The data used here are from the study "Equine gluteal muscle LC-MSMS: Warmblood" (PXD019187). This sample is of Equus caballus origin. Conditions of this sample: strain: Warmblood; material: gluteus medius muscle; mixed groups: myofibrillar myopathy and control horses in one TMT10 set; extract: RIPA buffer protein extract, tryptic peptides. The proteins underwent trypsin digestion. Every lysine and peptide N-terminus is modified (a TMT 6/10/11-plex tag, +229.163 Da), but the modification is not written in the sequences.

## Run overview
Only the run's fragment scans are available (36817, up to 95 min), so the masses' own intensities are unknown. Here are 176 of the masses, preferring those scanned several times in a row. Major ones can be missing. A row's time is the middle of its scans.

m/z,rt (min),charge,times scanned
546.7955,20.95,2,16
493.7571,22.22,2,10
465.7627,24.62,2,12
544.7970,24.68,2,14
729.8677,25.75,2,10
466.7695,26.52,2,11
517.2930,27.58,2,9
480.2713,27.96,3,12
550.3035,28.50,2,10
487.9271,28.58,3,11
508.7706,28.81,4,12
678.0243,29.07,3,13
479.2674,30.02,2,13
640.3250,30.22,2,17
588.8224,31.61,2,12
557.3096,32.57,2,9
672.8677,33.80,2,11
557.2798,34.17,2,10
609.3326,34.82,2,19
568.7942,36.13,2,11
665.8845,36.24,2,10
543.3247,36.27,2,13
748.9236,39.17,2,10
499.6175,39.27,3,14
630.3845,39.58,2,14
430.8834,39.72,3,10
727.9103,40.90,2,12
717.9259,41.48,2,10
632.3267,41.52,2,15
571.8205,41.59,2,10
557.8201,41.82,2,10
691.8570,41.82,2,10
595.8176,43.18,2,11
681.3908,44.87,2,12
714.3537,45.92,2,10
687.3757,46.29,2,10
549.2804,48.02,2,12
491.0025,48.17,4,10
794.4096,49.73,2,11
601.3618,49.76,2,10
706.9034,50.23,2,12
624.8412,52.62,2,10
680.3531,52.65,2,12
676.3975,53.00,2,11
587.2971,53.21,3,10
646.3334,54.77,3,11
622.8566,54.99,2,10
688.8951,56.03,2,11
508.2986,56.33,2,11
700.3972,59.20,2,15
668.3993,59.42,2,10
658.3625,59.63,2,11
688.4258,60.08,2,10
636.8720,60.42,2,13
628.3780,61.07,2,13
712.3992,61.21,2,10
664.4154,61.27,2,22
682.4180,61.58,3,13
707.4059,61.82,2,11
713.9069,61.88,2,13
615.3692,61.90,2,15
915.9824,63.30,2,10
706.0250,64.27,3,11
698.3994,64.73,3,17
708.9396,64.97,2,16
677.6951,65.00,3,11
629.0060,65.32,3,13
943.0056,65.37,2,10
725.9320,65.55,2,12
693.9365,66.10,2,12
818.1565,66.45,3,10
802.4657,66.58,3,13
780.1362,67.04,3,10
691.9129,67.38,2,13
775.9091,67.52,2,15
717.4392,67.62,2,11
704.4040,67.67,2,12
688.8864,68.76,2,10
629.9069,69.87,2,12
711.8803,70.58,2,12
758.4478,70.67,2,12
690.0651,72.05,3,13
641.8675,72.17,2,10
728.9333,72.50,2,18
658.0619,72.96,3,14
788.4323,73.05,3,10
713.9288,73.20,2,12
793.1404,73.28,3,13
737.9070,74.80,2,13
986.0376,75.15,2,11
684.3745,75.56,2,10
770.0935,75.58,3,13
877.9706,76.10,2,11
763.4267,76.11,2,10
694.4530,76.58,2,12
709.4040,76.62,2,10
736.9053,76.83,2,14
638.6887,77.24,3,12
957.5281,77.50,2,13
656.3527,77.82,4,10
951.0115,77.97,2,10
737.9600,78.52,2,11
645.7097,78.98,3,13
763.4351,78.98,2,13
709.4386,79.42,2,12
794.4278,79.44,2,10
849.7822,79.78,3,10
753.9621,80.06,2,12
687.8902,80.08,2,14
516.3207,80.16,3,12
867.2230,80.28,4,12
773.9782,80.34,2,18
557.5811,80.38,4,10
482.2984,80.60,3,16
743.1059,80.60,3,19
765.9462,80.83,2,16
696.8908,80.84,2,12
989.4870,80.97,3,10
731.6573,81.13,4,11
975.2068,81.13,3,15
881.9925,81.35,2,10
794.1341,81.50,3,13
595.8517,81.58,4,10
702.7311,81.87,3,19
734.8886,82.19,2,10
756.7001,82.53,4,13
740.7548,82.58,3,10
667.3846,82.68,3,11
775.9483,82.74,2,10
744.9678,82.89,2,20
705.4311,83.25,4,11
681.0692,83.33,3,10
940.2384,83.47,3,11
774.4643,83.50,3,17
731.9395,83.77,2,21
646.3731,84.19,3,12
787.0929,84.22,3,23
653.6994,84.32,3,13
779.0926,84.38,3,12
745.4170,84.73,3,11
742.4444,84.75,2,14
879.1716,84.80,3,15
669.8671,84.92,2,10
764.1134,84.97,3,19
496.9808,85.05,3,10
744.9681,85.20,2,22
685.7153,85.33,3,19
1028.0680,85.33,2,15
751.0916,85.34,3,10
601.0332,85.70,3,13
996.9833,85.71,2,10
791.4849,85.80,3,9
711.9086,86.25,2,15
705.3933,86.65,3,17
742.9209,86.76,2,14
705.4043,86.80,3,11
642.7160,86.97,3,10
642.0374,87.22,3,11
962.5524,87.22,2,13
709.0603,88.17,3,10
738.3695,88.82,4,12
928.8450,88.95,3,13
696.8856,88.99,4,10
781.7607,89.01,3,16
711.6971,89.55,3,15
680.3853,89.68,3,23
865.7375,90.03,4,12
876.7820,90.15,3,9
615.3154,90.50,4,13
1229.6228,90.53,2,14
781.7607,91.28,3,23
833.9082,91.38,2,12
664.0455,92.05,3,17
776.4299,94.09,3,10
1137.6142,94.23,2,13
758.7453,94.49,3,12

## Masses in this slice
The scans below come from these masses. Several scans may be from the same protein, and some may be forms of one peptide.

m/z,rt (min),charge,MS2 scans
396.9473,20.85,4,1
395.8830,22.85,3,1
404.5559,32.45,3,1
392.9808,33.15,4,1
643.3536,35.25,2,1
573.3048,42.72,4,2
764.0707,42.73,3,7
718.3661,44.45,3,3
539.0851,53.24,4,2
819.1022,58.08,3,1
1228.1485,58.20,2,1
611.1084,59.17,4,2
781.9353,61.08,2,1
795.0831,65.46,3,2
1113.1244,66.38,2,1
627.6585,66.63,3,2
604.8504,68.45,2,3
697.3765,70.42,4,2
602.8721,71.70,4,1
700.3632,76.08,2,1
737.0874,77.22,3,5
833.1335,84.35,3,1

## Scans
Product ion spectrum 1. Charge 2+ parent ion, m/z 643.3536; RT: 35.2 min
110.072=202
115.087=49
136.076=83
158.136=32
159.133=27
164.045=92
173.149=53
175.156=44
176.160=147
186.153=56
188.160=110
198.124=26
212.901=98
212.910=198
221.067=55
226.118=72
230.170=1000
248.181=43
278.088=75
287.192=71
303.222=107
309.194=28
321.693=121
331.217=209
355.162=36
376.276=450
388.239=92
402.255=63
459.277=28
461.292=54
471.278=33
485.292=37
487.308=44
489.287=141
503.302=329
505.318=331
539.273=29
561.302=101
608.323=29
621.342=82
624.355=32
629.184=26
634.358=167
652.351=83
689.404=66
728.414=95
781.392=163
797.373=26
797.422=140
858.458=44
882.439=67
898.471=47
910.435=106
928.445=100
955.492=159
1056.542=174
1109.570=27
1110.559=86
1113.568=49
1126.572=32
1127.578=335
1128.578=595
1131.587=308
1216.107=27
Annotated peaks: {"y1+": 376.276, "y2+": 505.318, "y3+": 634.358, "y4+": 797.422, "y5+": 898.471, "y6+": 955.492, "b1+": 331.217, "b2+": 388.239, "b3+": 489.287, "b4+": 652.351, "b5+": 781.392, "b6+": 910.435, "y2-H2O+": 487.308, "b3-H2O+": 471.278, "a1+": 303.222, "a3+": 461.292, "a4+": 624.355, "a6+": 882.439, "imm. Y": 136.076, "intact tag": 230.170}
Peptide: TGTYEEK - firm

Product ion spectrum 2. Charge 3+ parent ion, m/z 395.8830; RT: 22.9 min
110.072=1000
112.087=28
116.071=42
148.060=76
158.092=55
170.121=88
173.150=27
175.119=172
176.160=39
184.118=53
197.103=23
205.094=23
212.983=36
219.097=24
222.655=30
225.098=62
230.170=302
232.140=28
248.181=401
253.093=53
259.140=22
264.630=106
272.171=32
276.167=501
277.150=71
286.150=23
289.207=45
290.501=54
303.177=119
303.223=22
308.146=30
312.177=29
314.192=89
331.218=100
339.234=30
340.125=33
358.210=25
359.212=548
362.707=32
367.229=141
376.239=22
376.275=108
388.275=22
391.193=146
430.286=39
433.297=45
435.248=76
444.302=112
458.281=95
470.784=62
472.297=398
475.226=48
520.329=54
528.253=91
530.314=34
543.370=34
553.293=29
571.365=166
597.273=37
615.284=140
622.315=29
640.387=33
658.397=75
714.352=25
Annotated peaks: {"y1+": 175.119, "y2+": 276.167, "y3+": 391.193, "y4+": 528.253, "y4++": 264.630, "y5+": 615.284, "y5++": 308.146, "y6+": 714.352, "b1+": 359.212, "b2+": 472.297, "b3+": 571.365, "b4+": 658.397, "y1-NH3+": 158.092, "y2-NH3+": 259.140, "y5-H2O+": 597.273, "b4-H2O+": 640.387, "a1+": 331.218, "a2+": 444.302, "a3+": 543.370, "internal-SH-CO": 197.103, "internal-SH": 225.098, "internal-HD": 253.093, "internal-SHD": 340.125, "imm. H": 110.072, "imm. R-NH3": 112.087, "intact tag": 230.170}
Peptide: EIVSHDTR - firm

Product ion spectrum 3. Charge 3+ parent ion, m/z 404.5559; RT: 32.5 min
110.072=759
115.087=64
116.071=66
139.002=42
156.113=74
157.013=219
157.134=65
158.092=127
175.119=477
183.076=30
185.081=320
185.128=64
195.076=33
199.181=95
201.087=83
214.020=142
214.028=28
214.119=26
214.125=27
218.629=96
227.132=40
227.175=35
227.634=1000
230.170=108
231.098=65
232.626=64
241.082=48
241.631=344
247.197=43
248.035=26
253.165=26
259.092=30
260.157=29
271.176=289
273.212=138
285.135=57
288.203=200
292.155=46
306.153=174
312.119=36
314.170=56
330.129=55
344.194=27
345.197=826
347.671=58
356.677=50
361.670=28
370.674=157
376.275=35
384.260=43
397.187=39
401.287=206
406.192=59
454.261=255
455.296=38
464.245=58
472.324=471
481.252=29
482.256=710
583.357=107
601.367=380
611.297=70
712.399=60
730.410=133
Annotated peaks: {"y1+": 175.119, "y2+": 288.203, "y3+": 401.287, "y4+": 472.324, "y5+": 601.367, "y6+": 730.410, "b1+": 345.197, "b2+": 482.256, "b2++": 241.631, "b3+": 611.297, "b3++": 306.153, "b4++": 370.674, "b5++": 406.192, "y1-NH3+": 158.092, "y2-NH3+": 271.176, "y3-NH3+": 384.260, "y4-NH3+": 455.296, "y5-H2O+": 583.357, "y6-H2O+": 712.399, "b2-H2O+": 464.245, "b2-H2O++": 232.626, "b4-H2O++": 361.670, "b5-H2O++": 397.187, "a2+": 454.261, "internal-AL-CO": 157.134, "internal-EA-H2O": 183.076, "internal-AL": 185.128, "internal-LI-CO": 199.181, "internal-EA": 201.087, "internal-LI": 227.175, "internal-EE-CO": 231.098, "internal-EE-H2O": 241.082, "internal-EE": 259.092, "internal-EEA-H2O": 312.119, "internal-EAL": 314.170, "internal-EEA": 330.129, "imm. H": 110.072, "intact tag": 230.170}
Peptide: DHEEALIR - firm

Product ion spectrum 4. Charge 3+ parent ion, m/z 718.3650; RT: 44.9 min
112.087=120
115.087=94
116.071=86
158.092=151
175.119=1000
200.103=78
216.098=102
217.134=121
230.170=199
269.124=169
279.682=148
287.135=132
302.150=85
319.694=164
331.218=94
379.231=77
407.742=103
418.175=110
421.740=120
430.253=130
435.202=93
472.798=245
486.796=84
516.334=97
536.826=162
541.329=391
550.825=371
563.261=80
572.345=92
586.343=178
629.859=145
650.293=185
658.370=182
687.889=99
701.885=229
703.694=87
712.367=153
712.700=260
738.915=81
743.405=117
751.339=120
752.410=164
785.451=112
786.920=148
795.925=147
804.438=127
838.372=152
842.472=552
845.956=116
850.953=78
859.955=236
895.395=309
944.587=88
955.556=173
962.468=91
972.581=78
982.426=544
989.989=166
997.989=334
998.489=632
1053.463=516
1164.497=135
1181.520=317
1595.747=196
Annotated peaks: {"y1+": 175.119, "y3+": 435.202, "y4+": 563.261, "y5+": 650.293, "y6+": 751.339, "y7+": 838.372, "y8+": 895.395, "y9+": 982.426, "y10+": 1053.463, "y11+": 1181.520, "y15+": 1595.747, "b1+": 331.218, "b3++": 279.682, "b6++": 430.253, "b7+": 972.581, "b7++": 486.796, "b8++": 550.825, "b9++": 586.343, "b10++": 629.859, "b11++": 658.370, "b12++": 701.885, "b13++": 752.410, "b14++": 795.925, "b15++": 859.955, "b17++": 989.989, "y1-NH3+": 158.092, "y2-NH3+": 287.135, "y3-NH3+": 418.175, "y11-NH3+": 1164.497, "b3-NH3+": 541.329, "b4-NH3++": 319.694, "b5-NH3+": 785.451, "b6-NH3+": 842.472, "b6-NH3++": 421.740, "b7-NH3+": 955.556, "b13-H2O++": 743.405, "b14-H2O++": 786.920, "b15-H2O++": 850.953, "a7+": 944.587, "prec-H2O+++": 712.367, "prec-NH3+++": 712.700, "internal-QA": 200.103, "internal-SQ": 216.098, "internal-PFG": 302.150, "imm. R-NH3": 112.087, "intact tag": 230.170}
Peptide: TARPFGIQASGSTSQMER - firm

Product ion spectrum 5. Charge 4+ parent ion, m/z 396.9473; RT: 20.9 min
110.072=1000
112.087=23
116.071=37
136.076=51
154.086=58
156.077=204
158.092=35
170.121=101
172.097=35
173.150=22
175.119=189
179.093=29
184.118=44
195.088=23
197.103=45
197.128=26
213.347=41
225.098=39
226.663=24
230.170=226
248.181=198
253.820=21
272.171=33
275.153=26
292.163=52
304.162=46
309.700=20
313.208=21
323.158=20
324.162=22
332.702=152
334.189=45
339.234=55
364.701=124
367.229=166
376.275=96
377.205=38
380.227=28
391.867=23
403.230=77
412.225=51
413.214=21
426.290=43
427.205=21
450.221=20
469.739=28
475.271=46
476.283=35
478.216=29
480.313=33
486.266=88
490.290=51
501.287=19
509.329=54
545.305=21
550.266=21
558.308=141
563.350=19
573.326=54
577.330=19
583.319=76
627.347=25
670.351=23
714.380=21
Annotated peaks: {"y1+": 175.119, "y2+": 304.162, "y3+": 403.230, "y4+": 550.266, "y5++": 324.162, "b1+": 367.229, "b1++": 184.118, "b2+": 480.313, "b3+": 627.347, "b4+": 714.380, "b6++": 469.739, "y1-NH3+": 158.092, "y4-CH4SO+": 486.266, "y5-CH4SO+": 583.319, "y5-CH4SO++": 292.163, "y6-CH4SO+": 670.351, "y7-H2O++": 427.205, "b3-CH4SO+": 563.350, "a1+": 339.234, "imm. H": 110.072, "imm. R-NH3": 112.087, "intact tag": 230.170}
Peptide: HIM(ox)SHSPM(ox)VER - firm

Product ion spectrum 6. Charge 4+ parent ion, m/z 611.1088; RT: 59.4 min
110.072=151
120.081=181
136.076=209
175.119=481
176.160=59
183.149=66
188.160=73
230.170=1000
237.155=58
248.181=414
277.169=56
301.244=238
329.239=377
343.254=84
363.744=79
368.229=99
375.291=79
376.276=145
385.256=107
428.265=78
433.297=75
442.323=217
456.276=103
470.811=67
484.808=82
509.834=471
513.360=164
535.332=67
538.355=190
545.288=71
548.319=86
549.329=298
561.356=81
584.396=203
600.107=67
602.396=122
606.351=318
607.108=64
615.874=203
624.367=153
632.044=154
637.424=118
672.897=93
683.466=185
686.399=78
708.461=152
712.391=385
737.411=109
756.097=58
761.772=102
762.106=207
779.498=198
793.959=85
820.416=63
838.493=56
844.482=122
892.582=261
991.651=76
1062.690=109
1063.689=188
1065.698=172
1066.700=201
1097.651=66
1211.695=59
Annotated peaks: {"y1+": 175.119, "y3+": 385.256, "y4+": 548.319, "y6++": 509.834, "y8++": 615.874, "y9++": 672.897, "y10++": 737.411, "y11++": 793.959, "y12++": 844.482, "b2++": 237.155, "b6++": 428.265, "b7++": 484.808, "b8+": 1097.651, "b8++": 549.329, "b9+": 1211.695, "b9++": 606.351, "b11++": 712.391, "b13+++": 632.044, "b14+++": 686.399, "y3-NH3+": 368.229, "b2-NH3+": 456.276, "b3-NH3++": 277.169, "b4-NH3+": 624.367, "b6-NH3+": 838.493, "imm. Y": 136.076, "intact tag": 230.170}
Peptide: SRPAITLENPDIKYPLR - firm

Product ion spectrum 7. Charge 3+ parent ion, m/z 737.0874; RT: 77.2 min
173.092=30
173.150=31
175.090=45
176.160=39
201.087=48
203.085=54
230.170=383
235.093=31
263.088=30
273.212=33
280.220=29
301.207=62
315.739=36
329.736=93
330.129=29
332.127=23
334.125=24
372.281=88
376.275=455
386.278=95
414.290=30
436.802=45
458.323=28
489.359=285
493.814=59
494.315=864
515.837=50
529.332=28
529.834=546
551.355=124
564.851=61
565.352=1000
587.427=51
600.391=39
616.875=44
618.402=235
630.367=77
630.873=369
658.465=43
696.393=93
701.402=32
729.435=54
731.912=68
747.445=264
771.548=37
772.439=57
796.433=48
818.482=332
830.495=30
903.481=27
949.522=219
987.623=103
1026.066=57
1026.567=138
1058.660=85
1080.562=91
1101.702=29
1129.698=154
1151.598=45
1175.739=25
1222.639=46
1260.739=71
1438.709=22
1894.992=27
Annotated peaks: {"y1+": 376.275, "y2+": 489.359, "y3+": 618.402, "y4+": 747.445, "y5+": 818.482, "y6+": 949.522, "y7+": 1080.562, "y8+": 1151.598, "y9+": 1222.639, "y11+": 1438.709, "b1+": 587.427, "b2+": 658.465, "b2++": 329.736, "b3+": 771.548, "b3++": 386.278, "b4++": 436.802, "b5+": 987.623, "b5++": 494.315, "b6+": 1058.660, "b6++": 529.834, "b7+": 1129.698, "b7++": 565.352, "b8+": 1260.739, "b8++": 630.873, "b9++": 696.393, "b10++": 731.912, "b11++": 796.433, "y3-H2O+": 600.391, "y4-H2O+": 729.435, "a7+": 1101.702, "internal-AE-CO": 173.092, "internal-AM-CO": 175.090, "internal-AE": 201.087, "internal-AM": 203.085, "internal-MM-CO": 235.093, "internal-MM": 263.088, "internal-AEE": 330.129, "internal-MAE": 332.127, "internal-AMM": 334.125, "intact tag": 230.170}
Peptide: KAITDAAMMAEELK - firm

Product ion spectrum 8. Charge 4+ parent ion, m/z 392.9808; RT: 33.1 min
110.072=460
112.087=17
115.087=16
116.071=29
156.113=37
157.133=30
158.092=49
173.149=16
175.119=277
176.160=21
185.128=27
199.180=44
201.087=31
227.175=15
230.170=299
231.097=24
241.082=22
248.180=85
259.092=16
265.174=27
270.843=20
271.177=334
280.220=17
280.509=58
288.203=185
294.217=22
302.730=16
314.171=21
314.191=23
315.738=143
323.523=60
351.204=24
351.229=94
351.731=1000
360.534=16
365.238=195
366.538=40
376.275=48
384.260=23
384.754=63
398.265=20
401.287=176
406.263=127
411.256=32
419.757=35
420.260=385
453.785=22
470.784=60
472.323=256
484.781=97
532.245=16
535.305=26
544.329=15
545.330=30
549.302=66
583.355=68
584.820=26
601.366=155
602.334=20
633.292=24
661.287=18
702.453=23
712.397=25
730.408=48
Against scan 3, the neutral mass is about 357.25 Da heavier. Shared peaks include that scan's y1+, y2+, y3+, y4+, y5+ and y6+. Shifted by that mass, divided by the ion's charge: that scan's b1+ to 702.453 (b2+ here), b2++ to 420.260 (b3++ here), b3++ to 484.781 (b4++ here), b4++ to 549.302 (b5++ here), b5++ to 584.820 (b6++ here).
Annotated peaks: {"y1+": 175.119, "y2+": 288.203, "y3+": 401.287, "y4+": 472.323, "y5+": 601.366, "y6+": 730.408, "b1++": 294.217, "b2+": 702.453, "b2++": 351.731, "b3++": 420.260, "b3+++": 280.509, "b4++": 484.781, "b4+++": 323.523, "b5++": 549.302, "b5+++": 366.538, "b6++": 584.820, "y1-NH3+": 158.092, "y2-NH3+": 271.177, "y3-NH3+": 384.260, "y5-H2O+": 583.355, "y6-H2O+": 712.397, "b3-H2O++": 411.256, "internal-AL-CO": 157.133, "internal-AL": 185.128, "internal-LI-CO": 199.180, "internal-EA": 201.087, "internal-LI": 227.175, "internal-EE-CO": 231.097, "internal-EE-H2O": 241.082, "internal-EE": 259.092, "internal-EAL": 314.171, "imm. H": 110.072, "imm. R-NH3": 112.087, "intact tag": 230.170}
Peptide: KDHEEALIR - firm

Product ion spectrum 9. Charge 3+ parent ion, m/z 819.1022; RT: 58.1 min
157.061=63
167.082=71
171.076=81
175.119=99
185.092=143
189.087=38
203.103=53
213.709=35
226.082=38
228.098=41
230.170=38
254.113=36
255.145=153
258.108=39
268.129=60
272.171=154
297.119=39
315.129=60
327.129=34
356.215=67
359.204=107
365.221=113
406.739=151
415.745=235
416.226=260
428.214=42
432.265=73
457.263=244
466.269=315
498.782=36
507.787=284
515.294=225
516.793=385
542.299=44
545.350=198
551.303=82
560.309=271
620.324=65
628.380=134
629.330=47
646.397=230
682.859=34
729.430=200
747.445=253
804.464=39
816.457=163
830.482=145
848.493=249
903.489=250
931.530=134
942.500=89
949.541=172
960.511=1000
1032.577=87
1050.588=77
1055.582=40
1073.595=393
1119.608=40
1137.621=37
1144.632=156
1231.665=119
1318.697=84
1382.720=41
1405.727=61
Annotated peaks: {"y1+": 175.119, "y2+": 272.171, "y3+": 359.204, "y4+": 416.226, "y5+": 515.294, "y6+": 628.380, "y7+": 729.430, "y7++": 365.221, "y8+": 816.457, "y9+": 903.489, "y10+": 960.511, "y11+": 1073.595, "y12+": 1144.632, "y13+": 1231.665, "y14+": 1318.697, "y15+": 1405.727, "b2+": 432.265, "b3+": 545.350, "b4+": 646.397, "b5+": 747.445, "b6+": 848.493, "b7+": 949.541, "b8+": 1050.588, "b9+": 1137.621, "b12+": 1382.720, "y2-NH3+": 255.145, "y7-H2O++": 356.215, "y10-H2O+": 942.500, "y11-H2O+": 1055.582, "b6-H2O+": 830.482, "b7-H2O+": 931.530, "b8-H2O+": 1032.577, "b9-H2O+": 1119.608, "internal-SP-H2O": 167.082, "internal-TS-H2O": 171.076, "internal-SP": 185.092, "internal-TS": 189.087, "internal-TT": 203.103, "intact tag": 230.170}
Peptide: TTITTTTTSSSALGSSTIVGSPR - firm

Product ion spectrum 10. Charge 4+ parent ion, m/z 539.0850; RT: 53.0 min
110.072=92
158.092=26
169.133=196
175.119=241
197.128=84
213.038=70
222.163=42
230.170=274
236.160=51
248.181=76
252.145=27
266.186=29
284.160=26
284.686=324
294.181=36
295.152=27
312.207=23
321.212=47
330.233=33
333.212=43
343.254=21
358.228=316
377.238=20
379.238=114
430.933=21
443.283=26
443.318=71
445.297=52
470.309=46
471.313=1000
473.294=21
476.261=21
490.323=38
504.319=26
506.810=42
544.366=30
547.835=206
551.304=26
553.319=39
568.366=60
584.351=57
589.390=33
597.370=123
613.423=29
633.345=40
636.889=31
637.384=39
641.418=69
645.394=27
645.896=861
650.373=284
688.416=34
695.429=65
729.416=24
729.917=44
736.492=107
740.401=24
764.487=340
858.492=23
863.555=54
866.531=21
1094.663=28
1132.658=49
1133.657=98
Annotated peaks: {"y1+": 175.119, "y5+": 553.319, "y6+": 650.373, "y7++": 504.319, "y8+": 1094.663, "y8++": 547.835, "y9++": 597.370, "y10++": 645.896, "y10+++": 430.933, "y11++": 695.429, "b1+": 358.228, "b2+": 471.313, "b3+": 568.366, "b5+": 764.487, "b6+": 863.555, "y1-NH3+": 158.092, "y2-NH3+": 295.152, "y6-NH3+": 633.345, "y10-H2O++": 636.889, "y10-NH3++": 637.384, "a1+": 330.233, "a2+": 443.318, "a5+": 736.492, "internal-PV-CO": 169.133, "internal-PV": 197.128, "internal-PVS": 284.160, "internal-PPV": 294.181, "internal-SK": 445.297, "internal-PGALH": 476.261, "internal-VSK": 544.366, "internal-PVSK": 641.418, "imm. H": 110.072, "intact tag": 230.170}
Peptide: QLPPVVPVSKPGALHR - firm

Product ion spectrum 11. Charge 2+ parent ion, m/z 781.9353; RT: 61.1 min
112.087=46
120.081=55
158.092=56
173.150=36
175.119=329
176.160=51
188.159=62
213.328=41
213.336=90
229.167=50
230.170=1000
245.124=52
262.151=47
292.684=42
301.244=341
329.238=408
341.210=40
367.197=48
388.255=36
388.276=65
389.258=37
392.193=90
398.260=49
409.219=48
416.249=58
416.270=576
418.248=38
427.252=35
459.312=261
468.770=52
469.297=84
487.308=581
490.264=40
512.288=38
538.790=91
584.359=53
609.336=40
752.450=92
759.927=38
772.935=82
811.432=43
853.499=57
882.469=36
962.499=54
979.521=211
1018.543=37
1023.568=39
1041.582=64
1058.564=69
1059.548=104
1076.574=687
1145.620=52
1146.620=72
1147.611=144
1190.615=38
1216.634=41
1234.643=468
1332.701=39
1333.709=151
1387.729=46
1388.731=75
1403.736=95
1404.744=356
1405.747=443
Annotated peaks: {"y1+": 175.119, "y2+": 262.151, "y3+": 409.219, "y5+": 609.336, "y7+": 811.432, "y8+": 882.469, "y9+": 979.521, "y9++": 490.264, "y10+": 1076.574, "y10++": 538.790, "y11+": 1147.611, "y12+": 1234.643, "b1+": 329.238, "b2+": 416.270, "b3+": 487.308, "b4+": 584.359, "b6+": 752.450, "b7+": 853.499, "b9+": 1041.582, "y1-NH3+": 158.092, "y2-NH3+": 245.124, "y3-NH3+": 392.193, "y9-NH3+": 962.499, "y10-H2O+": 1058.564, "y10-NH3+": 1059.548, "y12-H2O+": 1216.634, "b2-H2O+": 398.260, "b3-H2O+": 469.297, "b9-H2O+": 1023.568, "a1+": 301.244, "a2+": 388.276, "a3+": 459.312, "prec-H2O++": 772.935, "internal-PPAT": 367.197, "imm. R-NH3": 112.087, "imm. F": 120.081, "intact tag": 230.170}
Peptide: VSAPPATTSIFSR - firm

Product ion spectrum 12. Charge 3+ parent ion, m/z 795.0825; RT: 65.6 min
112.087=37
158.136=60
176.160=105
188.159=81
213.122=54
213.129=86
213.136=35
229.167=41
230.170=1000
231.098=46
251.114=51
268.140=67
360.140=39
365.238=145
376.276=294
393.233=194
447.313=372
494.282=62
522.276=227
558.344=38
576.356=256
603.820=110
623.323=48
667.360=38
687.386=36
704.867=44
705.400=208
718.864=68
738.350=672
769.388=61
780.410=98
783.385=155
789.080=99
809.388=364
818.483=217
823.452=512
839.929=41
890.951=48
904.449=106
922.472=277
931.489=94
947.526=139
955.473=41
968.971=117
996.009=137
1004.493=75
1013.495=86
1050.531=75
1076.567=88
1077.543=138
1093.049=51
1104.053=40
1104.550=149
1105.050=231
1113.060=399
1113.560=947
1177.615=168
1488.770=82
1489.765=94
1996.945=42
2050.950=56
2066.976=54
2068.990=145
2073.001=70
Annotated peaks: {"y1+": 376.276, "y2+": 447.313, "y3+": 576.356, "y4+": 705.400, "y5+": 818.483, "y6+": 947.526, "y7+": 1076.567, "y8+": 1177.615, "y9++": 667.360, "y12++": 823.452, "y14++": 931.489, "y15++": 996.009, "b1+": 393.233, "b2+": 522.276, "b3+": 623.323, "b4+": 738.350, "b5+": 809.388, "b6+": 922.472, "b7+": 1050.531, "b8++": 603.820, "b10++": 718.864, "b11++": 783.385, "b12++": 839.929, "b13++": 904.449, "b14++": 968.971, "b15++": 1004.493, "y3-H2O+": 558.344, "y4-H2O+": 687.386, "a1+": 365.238, "a2+": 494.282, "prec-H2O+++": 789.080, "internal-ET": 231.098, "internal-TEE": 360.140, "imm. R-NH3": 112.087, "intact tag": 230.170}
Peptide: YETDAIQRTEELEEAK - firm

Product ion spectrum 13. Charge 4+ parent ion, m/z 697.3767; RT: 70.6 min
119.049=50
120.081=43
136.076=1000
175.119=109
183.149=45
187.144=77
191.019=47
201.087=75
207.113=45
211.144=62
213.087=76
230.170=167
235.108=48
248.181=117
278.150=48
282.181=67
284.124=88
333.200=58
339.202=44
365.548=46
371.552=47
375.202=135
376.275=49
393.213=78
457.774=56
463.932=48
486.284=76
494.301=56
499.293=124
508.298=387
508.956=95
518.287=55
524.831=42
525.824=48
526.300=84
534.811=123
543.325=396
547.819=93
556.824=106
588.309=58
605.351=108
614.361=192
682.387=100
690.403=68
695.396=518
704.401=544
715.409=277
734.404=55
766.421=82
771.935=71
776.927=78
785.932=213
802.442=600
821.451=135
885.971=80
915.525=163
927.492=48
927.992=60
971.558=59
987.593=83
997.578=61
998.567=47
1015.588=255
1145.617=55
Annotated peaks: {"y1+": 175.119, "y5+": 543.325, "y6+": 614.361, "y7+": 715.409, "y8+": 802.442, "y9+": 915.525, "y11+": 1145.617, "b6++": 457.774, "b7+": 1015.588, "b7++": 508.298, "b8++": 556.824, "b9++": 605.351, "b11++": 704.401, "b12++": 785.932, "b13++": 821.451, "b14++": 885.971, "y5-NH3+": 526.300, "y8-NH3++": 393.213, "b7-H2O+": 997.578, "b7-NH3+": 998.567, "b7-H2O++": 499.293, "b8-H2O++": 547.819, "b11-H2O++": 695.396, "b12-H2O++": 776.927, "b15-H2O++": 927.492, "b15-NH3++": 927.992, "a7+": 987.593, "internal-PL-CO": 183.149, "internal-AE": 201.087, "internal-YA-CO": 207.113, "internal-PL": 211.144, "internal-YA": 235.108, "internal-APL": 282.181, "imm. F": 120.081, "imm. Y": 136.076, "intact tag": 230.170}
Peptide: RPLGNFTPPPTYAETLSTAPLASR - firm

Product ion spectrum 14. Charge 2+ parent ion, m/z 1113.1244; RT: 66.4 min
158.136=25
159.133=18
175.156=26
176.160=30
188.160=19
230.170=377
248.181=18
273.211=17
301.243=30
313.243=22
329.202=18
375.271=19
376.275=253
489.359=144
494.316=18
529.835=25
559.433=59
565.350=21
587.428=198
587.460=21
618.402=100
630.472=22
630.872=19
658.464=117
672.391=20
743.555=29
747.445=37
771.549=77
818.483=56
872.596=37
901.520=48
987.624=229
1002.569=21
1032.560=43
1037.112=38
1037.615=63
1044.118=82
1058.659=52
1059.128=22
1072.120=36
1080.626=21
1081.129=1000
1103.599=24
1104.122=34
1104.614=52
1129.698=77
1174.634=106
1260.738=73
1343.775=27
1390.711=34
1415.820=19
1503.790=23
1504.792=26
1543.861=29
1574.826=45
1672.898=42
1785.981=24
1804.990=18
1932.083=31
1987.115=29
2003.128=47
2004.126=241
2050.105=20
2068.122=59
Against scan 7, the neutral mass is about 15.99 Da heavier. Shared peaks include that scan's b7++, b8+, b8++, y1+, y2+, y3+, y4+ and y5+.
Annotated peaks: {"y1+": 376.275, "y2+": 489.359, "y3+": 618.402, "y4+": 747.445, "y5+": 818.483, "b1+": 587.428, "b2+": 658.464, "b3+": 771.549, "b4+": 872.596, "b5+": 987.624, "b6+": 1058.659, "b7+": 1129.698, "b7++": 565.350, "b8+": 1260.738, "b8++": 630.872, "y6-CH4SO+": 901.520, "y7-CH4SO+": 1032.560, "y8-CH4SO+": 1103.599, "y9-CH4SO+": 1174.634, "y11-CH4SO+": 1390.711, "y12-CH4SO+": 1503.790, "y13-CH4SO+": 1574.826, "b9-CH4SO+": 1343.775, "b11-CH4SO+": 1543.861, "b12-CH4SO+": 1672.898, "b13-CH4SO+": 1785.981, "a1+": 559.433, "a2+": 630.472, "a3+": 743.555, "prec-CH4SO++": 1081.129, "prec-H2O++": 1104.122, "prec-NH3++": 1104.614, "intact tag": 230.170, "y12-CH4SO+ isotope": 1504.792}
Peptide: KAITDAAMM(ox)AEELK - firm

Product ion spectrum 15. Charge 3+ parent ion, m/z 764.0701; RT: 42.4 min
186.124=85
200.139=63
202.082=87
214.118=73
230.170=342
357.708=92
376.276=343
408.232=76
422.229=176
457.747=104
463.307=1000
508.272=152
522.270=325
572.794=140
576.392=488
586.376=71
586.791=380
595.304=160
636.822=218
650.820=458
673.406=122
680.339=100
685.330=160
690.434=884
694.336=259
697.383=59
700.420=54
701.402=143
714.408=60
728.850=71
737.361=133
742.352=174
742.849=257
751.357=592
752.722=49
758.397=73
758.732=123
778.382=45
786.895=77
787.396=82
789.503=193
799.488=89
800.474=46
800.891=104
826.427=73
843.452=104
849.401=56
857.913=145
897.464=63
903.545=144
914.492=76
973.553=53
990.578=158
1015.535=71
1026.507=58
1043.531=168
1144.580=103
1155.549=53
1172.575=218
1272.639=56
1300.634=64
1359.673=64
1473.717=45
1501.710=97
Annotated peaks: {"y1+": 376.276, "y2+": 463.307, "y3+": 576.392, "y4+": 690.434, "y5+": 789.503, "y6+": 903.545, "y7+": 990.578, "b4+": 714.408, "b4++": 357.708, "b5+": 843.452, "b5++": 422.229, "b6+": 914.492, "b6++": 457.747, "b7+": 1043.531, "b7++": 522.270, "b8+": 1172.575, "b8++": 586.791, "b9+": 1300.634, "b9++": 650.820, "b10++": 694.336, "b11+": 1501.710, "b11++": 751.357, "b12++": 800.891, "b13++": 857.913, "y4-NH3+": 673.406, "y7-NH3+": 973.553, "b4-NH3+": 697.383, "b5-NH3+": 826.427, "b6-NH3+": 897.464, "b7-NH3+": 1026.507, "b8-NH3+": 1155.549, "b10-H2O++": 685.330, "b11-H2O++": 742.352, "b11-NH3++": 742.849, "b13-NH3++": 849.401, "a7+": 1015.535, "a8+": 1144.580, "a9+": 1272.639, "a11+": 1473.717, "prec-NH3+++": 758.397, "internal-NV-CO": 186.124, "internal-SN": 202.082, "internal-NV": 214.118, "intact tag": 230.170, "prec-NH3+++ isotope": 758.732}
Peptide: RQAEEAEEQSNVNLSK - firm

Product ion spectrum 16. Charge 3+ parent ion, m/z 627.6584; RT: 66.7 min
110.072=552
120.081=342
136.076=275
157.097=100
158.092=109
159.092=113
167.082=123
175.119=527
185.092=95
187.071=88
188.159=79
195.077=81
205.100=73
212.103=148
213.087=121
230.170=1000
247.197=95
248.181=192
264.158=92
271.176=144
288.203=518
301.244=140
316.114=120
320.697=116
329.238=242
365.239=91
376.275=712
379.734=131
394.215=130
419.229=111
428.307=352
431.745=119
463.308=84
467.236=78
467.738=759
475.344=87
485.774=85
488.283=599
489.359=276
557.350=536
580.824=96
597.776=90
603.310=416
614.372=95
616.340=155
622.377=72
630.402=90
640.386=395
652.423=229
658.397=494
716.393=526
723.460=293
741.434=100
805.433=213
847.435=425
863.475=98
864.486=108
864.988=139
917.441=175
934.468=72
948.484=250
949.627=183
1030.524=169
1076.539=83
Annotated peaks: {"y1+": 175.119, "y2+": 288.203, "y4+": 488.283, "y5+": 603.310, "y6+": 716.393, "y7+": 847.435, "y8+": 948.484, "y9+": 1076.539, "b1+": 329.238, "b2+": 428.307, "b3+": 557.350, "b4+": 658.397, "b5+": 805.433, "y1-NH3+": 158.092, "y2-NH3+": 271.176, "b4-H2O+": 640.386, "b5-CH4SO+": 741.434, "a1+": 301.244, "a4+": 630.402, "internal-DA": 187.071, "internal-DAE": 316.114, "intact tag": 230.170}
Peptide: VVETM(ox)QTMLDAEIR - firm

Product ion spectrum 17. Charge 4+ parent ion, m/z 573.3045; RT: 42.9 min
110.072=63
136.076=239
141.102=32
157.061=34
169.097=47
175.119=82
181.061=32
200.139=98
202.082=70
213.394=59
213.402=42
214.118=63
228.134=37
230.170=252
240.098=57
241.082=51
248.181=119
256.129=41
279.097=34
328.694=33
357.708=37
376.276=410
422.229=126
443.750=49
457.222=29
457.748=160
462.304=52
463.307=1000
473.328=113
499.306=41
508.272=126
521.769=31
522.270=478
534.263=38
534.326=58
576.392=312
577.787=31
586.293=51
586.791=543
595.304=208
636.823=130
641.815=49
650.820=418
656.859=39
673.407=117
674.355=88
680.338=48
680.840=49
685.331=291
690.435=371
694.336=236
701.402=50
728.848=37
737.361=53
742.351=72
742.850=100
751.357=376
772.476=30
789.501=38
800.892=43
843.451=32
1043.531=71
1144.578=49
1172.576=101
Same neutral mass as scan 15, in a different charge state. The peaks in common include that scan's b10++, b11++, b12++, y1+, y2+, y3+, y4+ and y5+.
Annotated peaks: {"y1+": 376.276, "y2+": 463.307, "y3+": 576.392, "y4+": 690.435, "y5+": 789.501, "b4++": 357.708, "b5+": 843.451, "b5++": 422.229, "b6++": 457.748, "b7+": 1043.531, "b7++": 522.270, "b8+": 1172.576, "b8++": 586.791, "b9++": 650.820, "b10++": 694.336, "b11++": 751.357, "b12++": 800.892, "y4-NH3+": 673.407, "y5-NH3+": 772.476, "b8-H2O++": 577.787, "b9-H2O++": 641.815, "b10-H2O++": 685.331, "b11-H2O++": 742.351, "b11-NH3++": 742.850, "a8+": 1144.578, "internal-NL-CO": 200.139, "internal-SN": 202.082, "internal-NV": 214.118, "internal-NL": 228.134, "intact tag": 230.170}
Peptide: RQAEEAEEQSNVNLSK - firm

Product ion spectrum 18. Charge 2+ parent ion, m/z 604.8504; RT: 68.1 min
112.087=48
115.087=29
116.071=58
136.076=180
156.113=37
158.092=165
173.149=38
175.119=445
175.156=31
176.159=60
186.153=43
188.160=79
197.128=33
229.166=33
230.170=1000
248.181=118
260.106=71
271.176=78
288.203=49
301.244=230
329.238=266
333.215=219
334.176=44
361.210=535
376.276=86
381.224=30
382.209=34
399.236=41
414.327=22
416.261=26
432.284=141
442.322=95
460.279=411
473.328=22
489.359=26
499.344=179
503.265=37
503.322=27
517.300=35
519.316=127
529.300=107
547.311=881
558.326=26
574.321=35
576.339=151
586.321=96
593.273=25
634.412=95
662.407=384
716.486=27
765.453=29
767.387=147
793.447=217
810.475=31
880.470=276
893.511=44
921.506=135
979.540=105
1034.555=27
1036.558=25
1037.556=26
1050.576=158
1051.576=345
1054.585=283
Annotated peaks: {"y1+": 175.119, "y2+": 288.203, "y3+": 416.261, "y6+": 767.387, "y7+": 880.470, "b1+": 329.238, "b2+": 442.322, "b3+": 499.344, "b4+": 662.407, "b5+": 793.447, "b6+": 921.506, "y1-NH3+": 158.092, "y2-NH3+": 271.176, "y3-NH3+": 399.236, "a1+": 301.244, "a2+": 414.327, "a4+": 634.412, "a5+": 765.453, "a6+": 893.511, "internal-MQ": 260.106, "internal-LGY": 334.176, "imm. R-NH3": 112.087, "imm. Y": 136.076, "intact tag": 230.170}
Peptide: VLGYMQLR - firm

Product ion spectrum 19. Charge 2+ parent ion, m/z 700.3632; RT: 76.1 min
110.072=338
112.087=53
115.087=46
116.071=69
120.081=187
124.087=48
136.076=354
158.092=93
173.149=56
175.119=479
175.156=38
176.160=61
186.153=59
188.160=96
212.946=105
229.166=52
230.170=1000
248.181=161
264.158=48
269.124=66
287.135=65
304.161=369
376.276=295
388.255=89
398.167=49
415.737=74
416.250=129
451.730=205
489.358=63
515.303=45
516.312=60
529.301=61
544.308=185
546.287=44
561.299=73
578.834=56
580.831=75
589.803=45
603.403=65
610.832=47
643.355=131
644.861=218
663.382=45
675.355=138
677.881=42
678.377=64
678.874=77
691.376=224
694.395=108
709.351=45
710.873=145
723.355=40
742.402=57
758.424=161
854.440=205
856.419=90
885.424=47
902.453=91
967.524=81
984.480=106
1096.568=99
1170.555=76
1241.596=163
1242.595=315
Annotated peaks: {"y1+": 175.119, "b1+": 416.250, "b2+": 544.308, "b3+": 691.376, "b4+": 854.440, "y1-NH3+": 158.092, "a1+": 388.255, "a2+": 516.312, "a3+": 663.382, "imm. R-NH3": 112.087, "imm. F": 120.081, "imm. Y": 136.076, "intact tag": 230.170}
Peptide: WQFYQNQR with an M+1 precursor - good

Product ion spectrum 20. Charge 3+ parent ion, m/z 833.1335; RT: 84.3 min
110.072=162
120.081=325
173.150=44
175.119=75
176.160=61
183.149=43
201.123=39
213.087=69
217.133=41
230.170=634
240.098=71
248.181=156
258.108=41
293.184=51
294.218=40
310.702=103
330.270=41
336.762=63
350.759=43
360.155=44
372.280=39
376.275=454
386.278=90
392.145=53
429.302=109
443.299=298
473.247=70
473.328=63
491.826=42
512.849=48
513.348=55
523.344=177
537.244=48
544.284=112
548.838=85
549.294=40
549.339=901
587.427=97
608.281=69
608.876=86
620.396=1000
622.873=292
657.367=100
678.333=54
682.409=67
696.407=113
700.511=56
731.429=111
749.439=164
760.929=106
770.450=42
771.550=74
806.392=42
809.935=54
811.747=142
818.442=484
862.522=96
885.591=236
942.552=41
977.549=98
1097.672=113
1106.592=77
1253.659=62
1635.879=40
Annotated peaks: {"y1+": 376.275, "y2+": 523.344, "y3+": 620.396, "y3++": 310.702, "y4+": 749.439, "y5+": 862.522, "y6+": 977.549, "y7+": 1106.592, "y8+": 1253.659, "b1+": 587.427, "b1++": 294.218, "b2+": 700.511, "b2++": 350.759, "b3+": 771.550, "b3++": 386.278, "b4+": 885.591, "b4++": 443.299, "b5++": 491.826, "b6+": 1097.672, "b6++": 549.339, "b7++": 622.873, "b8++": 696.407, "b9++": 760.929, "b10+": 1635.879, "b10++": 818.442, "y4-H2O+": 731.429, "b10-NH3++": 809.935, "internal-PD": 213.087, "internal-PDF": 360.155, "internal-FED": 392.145, "imm. F": 120.081, "intact tag": 230.170}
Peptide: KIANPDFFEDLEPFK - firm

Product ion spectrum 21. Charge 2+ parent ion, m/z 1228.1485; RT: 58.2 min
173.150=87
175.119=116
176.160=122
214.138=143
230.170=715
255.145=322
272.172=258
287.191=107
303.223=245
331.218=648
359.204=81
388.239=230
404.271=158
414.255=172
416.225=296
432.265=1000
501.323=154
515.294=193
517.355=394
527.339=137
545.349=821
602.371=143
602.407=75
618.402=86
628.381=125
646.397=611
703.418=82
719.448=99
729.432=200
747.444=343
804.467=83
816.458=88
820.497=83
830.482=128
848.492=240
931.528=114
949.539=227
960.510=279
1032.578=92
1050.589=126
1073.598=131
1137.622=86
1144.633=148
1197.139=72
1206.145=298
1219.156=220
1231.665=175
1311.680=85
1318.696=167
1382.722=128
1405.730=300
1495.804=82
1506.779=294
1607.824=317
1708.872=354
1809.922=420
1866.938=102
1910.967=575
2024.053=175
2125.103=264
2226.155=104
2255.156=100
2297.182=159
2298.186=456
The same neutral mass as scan 9, in a different charge state and at about the same time. Shared peaks include scan 9's y7+, y8+, y10+, y11+, y12+, y13+, y14+ and y15+.
Annotated peaks: {"y1+": 175.119, "y2+": 272.172, "y3+": 359.204, "y4+": 416.225, "y5+": 515.294, "y6+": 628.381, "y7+": 729.432, "y8+": 816.458, "y10+": 960.510, "y11+": 1073.598, "y12+": 1144.633, "y13+": 1231.665, "y14+": 1318.696, "y15+": 1405.730, "y16+": 1506.779, "y17+": 1607.824, "y18+": 1708.872, "y19+": 1809.922, "y20+": 1910.967, "y21+": 2024.053, "y22+": 2125.103, "b1+": 331.218, "b2+": 432.265, "b3+": 545.349, "b4+": 646.397, "b5+": 747.444, "b6+": 848.492, "b7+": 949.539, "b8+": 1050.589, "b9+": 1137.622, "b11+": 1311.680, "b12+": 1382.722, "b13+": 1495.804, "y2-NH3+": 255.145, "b2-H2O+": 414.255, "b3-H2O+": 527.339, "b6-H2O+": 830.482, "b7-H2O+": 931.528, "b8-H2O+": 1032.578, "a1+": 303.223, "a2+": 404.271, "a3+": 517.355, "a4+": 618.402, "a5+": 719.448, "a6+": 820.497, "prec-H2O++": 1219.156, "intact tag": 230.170}
Peptide: TTITTTTTSSSALGSSTIVGSPR - firm

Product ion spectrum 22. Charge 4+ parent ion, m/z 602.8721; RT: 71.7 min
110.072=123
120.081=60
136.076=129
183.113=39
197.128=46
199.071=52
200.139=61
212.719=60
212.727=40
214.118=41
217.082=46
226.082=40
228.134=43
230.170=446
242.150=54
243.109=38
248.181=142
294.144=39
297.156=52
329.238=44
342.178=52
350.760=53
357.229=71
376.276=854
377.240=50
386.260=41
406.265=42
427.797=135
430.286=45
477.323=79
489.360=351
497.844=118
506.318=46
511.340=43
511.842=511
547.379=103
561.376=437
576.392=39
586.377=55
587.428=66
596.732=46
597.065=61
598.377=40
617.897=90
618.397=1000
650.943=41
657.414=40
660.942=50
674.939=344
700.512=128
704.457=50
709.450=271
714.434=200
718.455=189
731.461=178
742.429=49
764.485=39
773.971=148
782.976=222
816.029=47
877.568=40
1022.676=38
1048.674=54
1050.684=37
Annotated peaks: {"y1+": 376.276, "y2+": 489.360, "y4+": 731.461, "b1+": 587.428, "b2+": 700.512, "b2++": 350.760, "b4++": 427.797, "b6+": 1022.676, "b6++": 511.842, "b7++": 561.376, "b8++": 618.397, "b9++": 674.939, "b10++": 718.455, "b11++": 782.976, "y3-NH3+": 586.377, "y4-NH3+": 714.434, "b10-H2O++": 709.450, "b11-H2O++": 773.971, "prec-H2O++++": 598.377, "internal-SE-H2O": 199.071, "internal-NL-CO": 200.139, "internal-VN": 214.118, "internal-SE": 217.082, "internal-NL": 228.134, "internal-IQ": 242.150, "internal-QN": 243.109, "intact tag": 230.170}
Peptide: KLPGPAVNLSEIQNIK - firm

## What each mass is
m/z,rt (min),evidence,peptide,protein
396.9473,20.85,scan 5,HIM(ox)SHSPM(ox)VER,SYNPO
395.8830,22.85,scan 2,EIVSHDTR,CYB5R3
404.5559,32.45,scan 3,DHEEALIR,CD34
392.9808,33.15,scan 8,KDHEEALIR,CD34
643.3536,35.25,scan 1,TGTYEEK,CANX
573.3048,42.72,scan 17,RQAEEAEEQSNVNLSK,MYH1
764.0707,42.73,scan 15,RQAEEAEEQSNVNLSK,MYH1
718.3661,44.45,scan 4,TARPFGIQASGSTSQMER,SYNPO
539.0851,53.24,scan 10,QLPPVVPVSKPGALHR,TCAP
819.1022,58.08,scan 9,TTITTTTTSSSALGSSTIVGSPR,MYADM
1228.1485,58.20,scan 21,TTITTTTTSSSALGSSTIVGSPR,MYADM
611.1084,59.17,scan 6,SRPAITLENPDIKYPLR,CYB5R3
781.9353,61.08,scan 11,VSAPPATTSIFSR,SYNPO
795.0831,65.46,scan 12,YETDAIQRTEELEEAK,MYH1 (or a close relative)
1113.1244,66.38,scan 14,KAITDAAMM(ox)AEELK,MYH1 (or a close relative)
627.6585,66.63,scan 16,VVETM(ox)QTMLDAEIR,MYH1 (or a close relative)
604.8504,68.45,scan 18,VLGYMQLR,MT-ND1
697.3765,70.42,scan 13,RPLGNFTPPPTYAETLSTAPLASR,SYNPO
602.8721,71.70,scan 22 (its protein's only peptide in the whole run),KLPGPAVNLSEIQNIK,SMPX (rests on one peptide)
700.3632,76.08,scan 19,WQFYQNQR with an M+1 precursor,-
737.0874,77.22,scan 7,KAITDAAMMAEELK,MYH1 (or a close relative)
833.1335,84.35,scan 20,KIANPDFFEDLEPFK,CANX

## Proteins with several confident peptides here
- Scans 1 and 20: 2 peptides of Calnexin (CANX, F6SPH9). These scans cover residues 212-218 and 402-416 of its 586 residues.
- Scans 2 and 6: 2 peptides of NADH-cytochrome b5 reductase (CYB5R3, A0A9L0SKQ3). These scans cover residues 38-54 and 59-66 of its 309 residues.
- Scans 3 and 8: 2 peptides of CD34 molecule (CD34, F6S1S0). These scans cover residues 200-208 of its 339 residues.
- Scans 4, 5, 11 and 13: 4 peptides of Synaptopodin (SYNPO, A0A3Q2HD71). These scans cover residues 403-415, 482-499, 530-540 and 553-576 of its 1156 residues.
- Scans 7, 12, 14, 15, 16 and 17: 4 peptides of Myosin-1 (MYH1, Q8MJV0). These scans cover residues 1378-1393, 1596-1609, 1760-1773 and 1883-1898 of its 1938 residues. 3 of the peptides could also come from a close relative.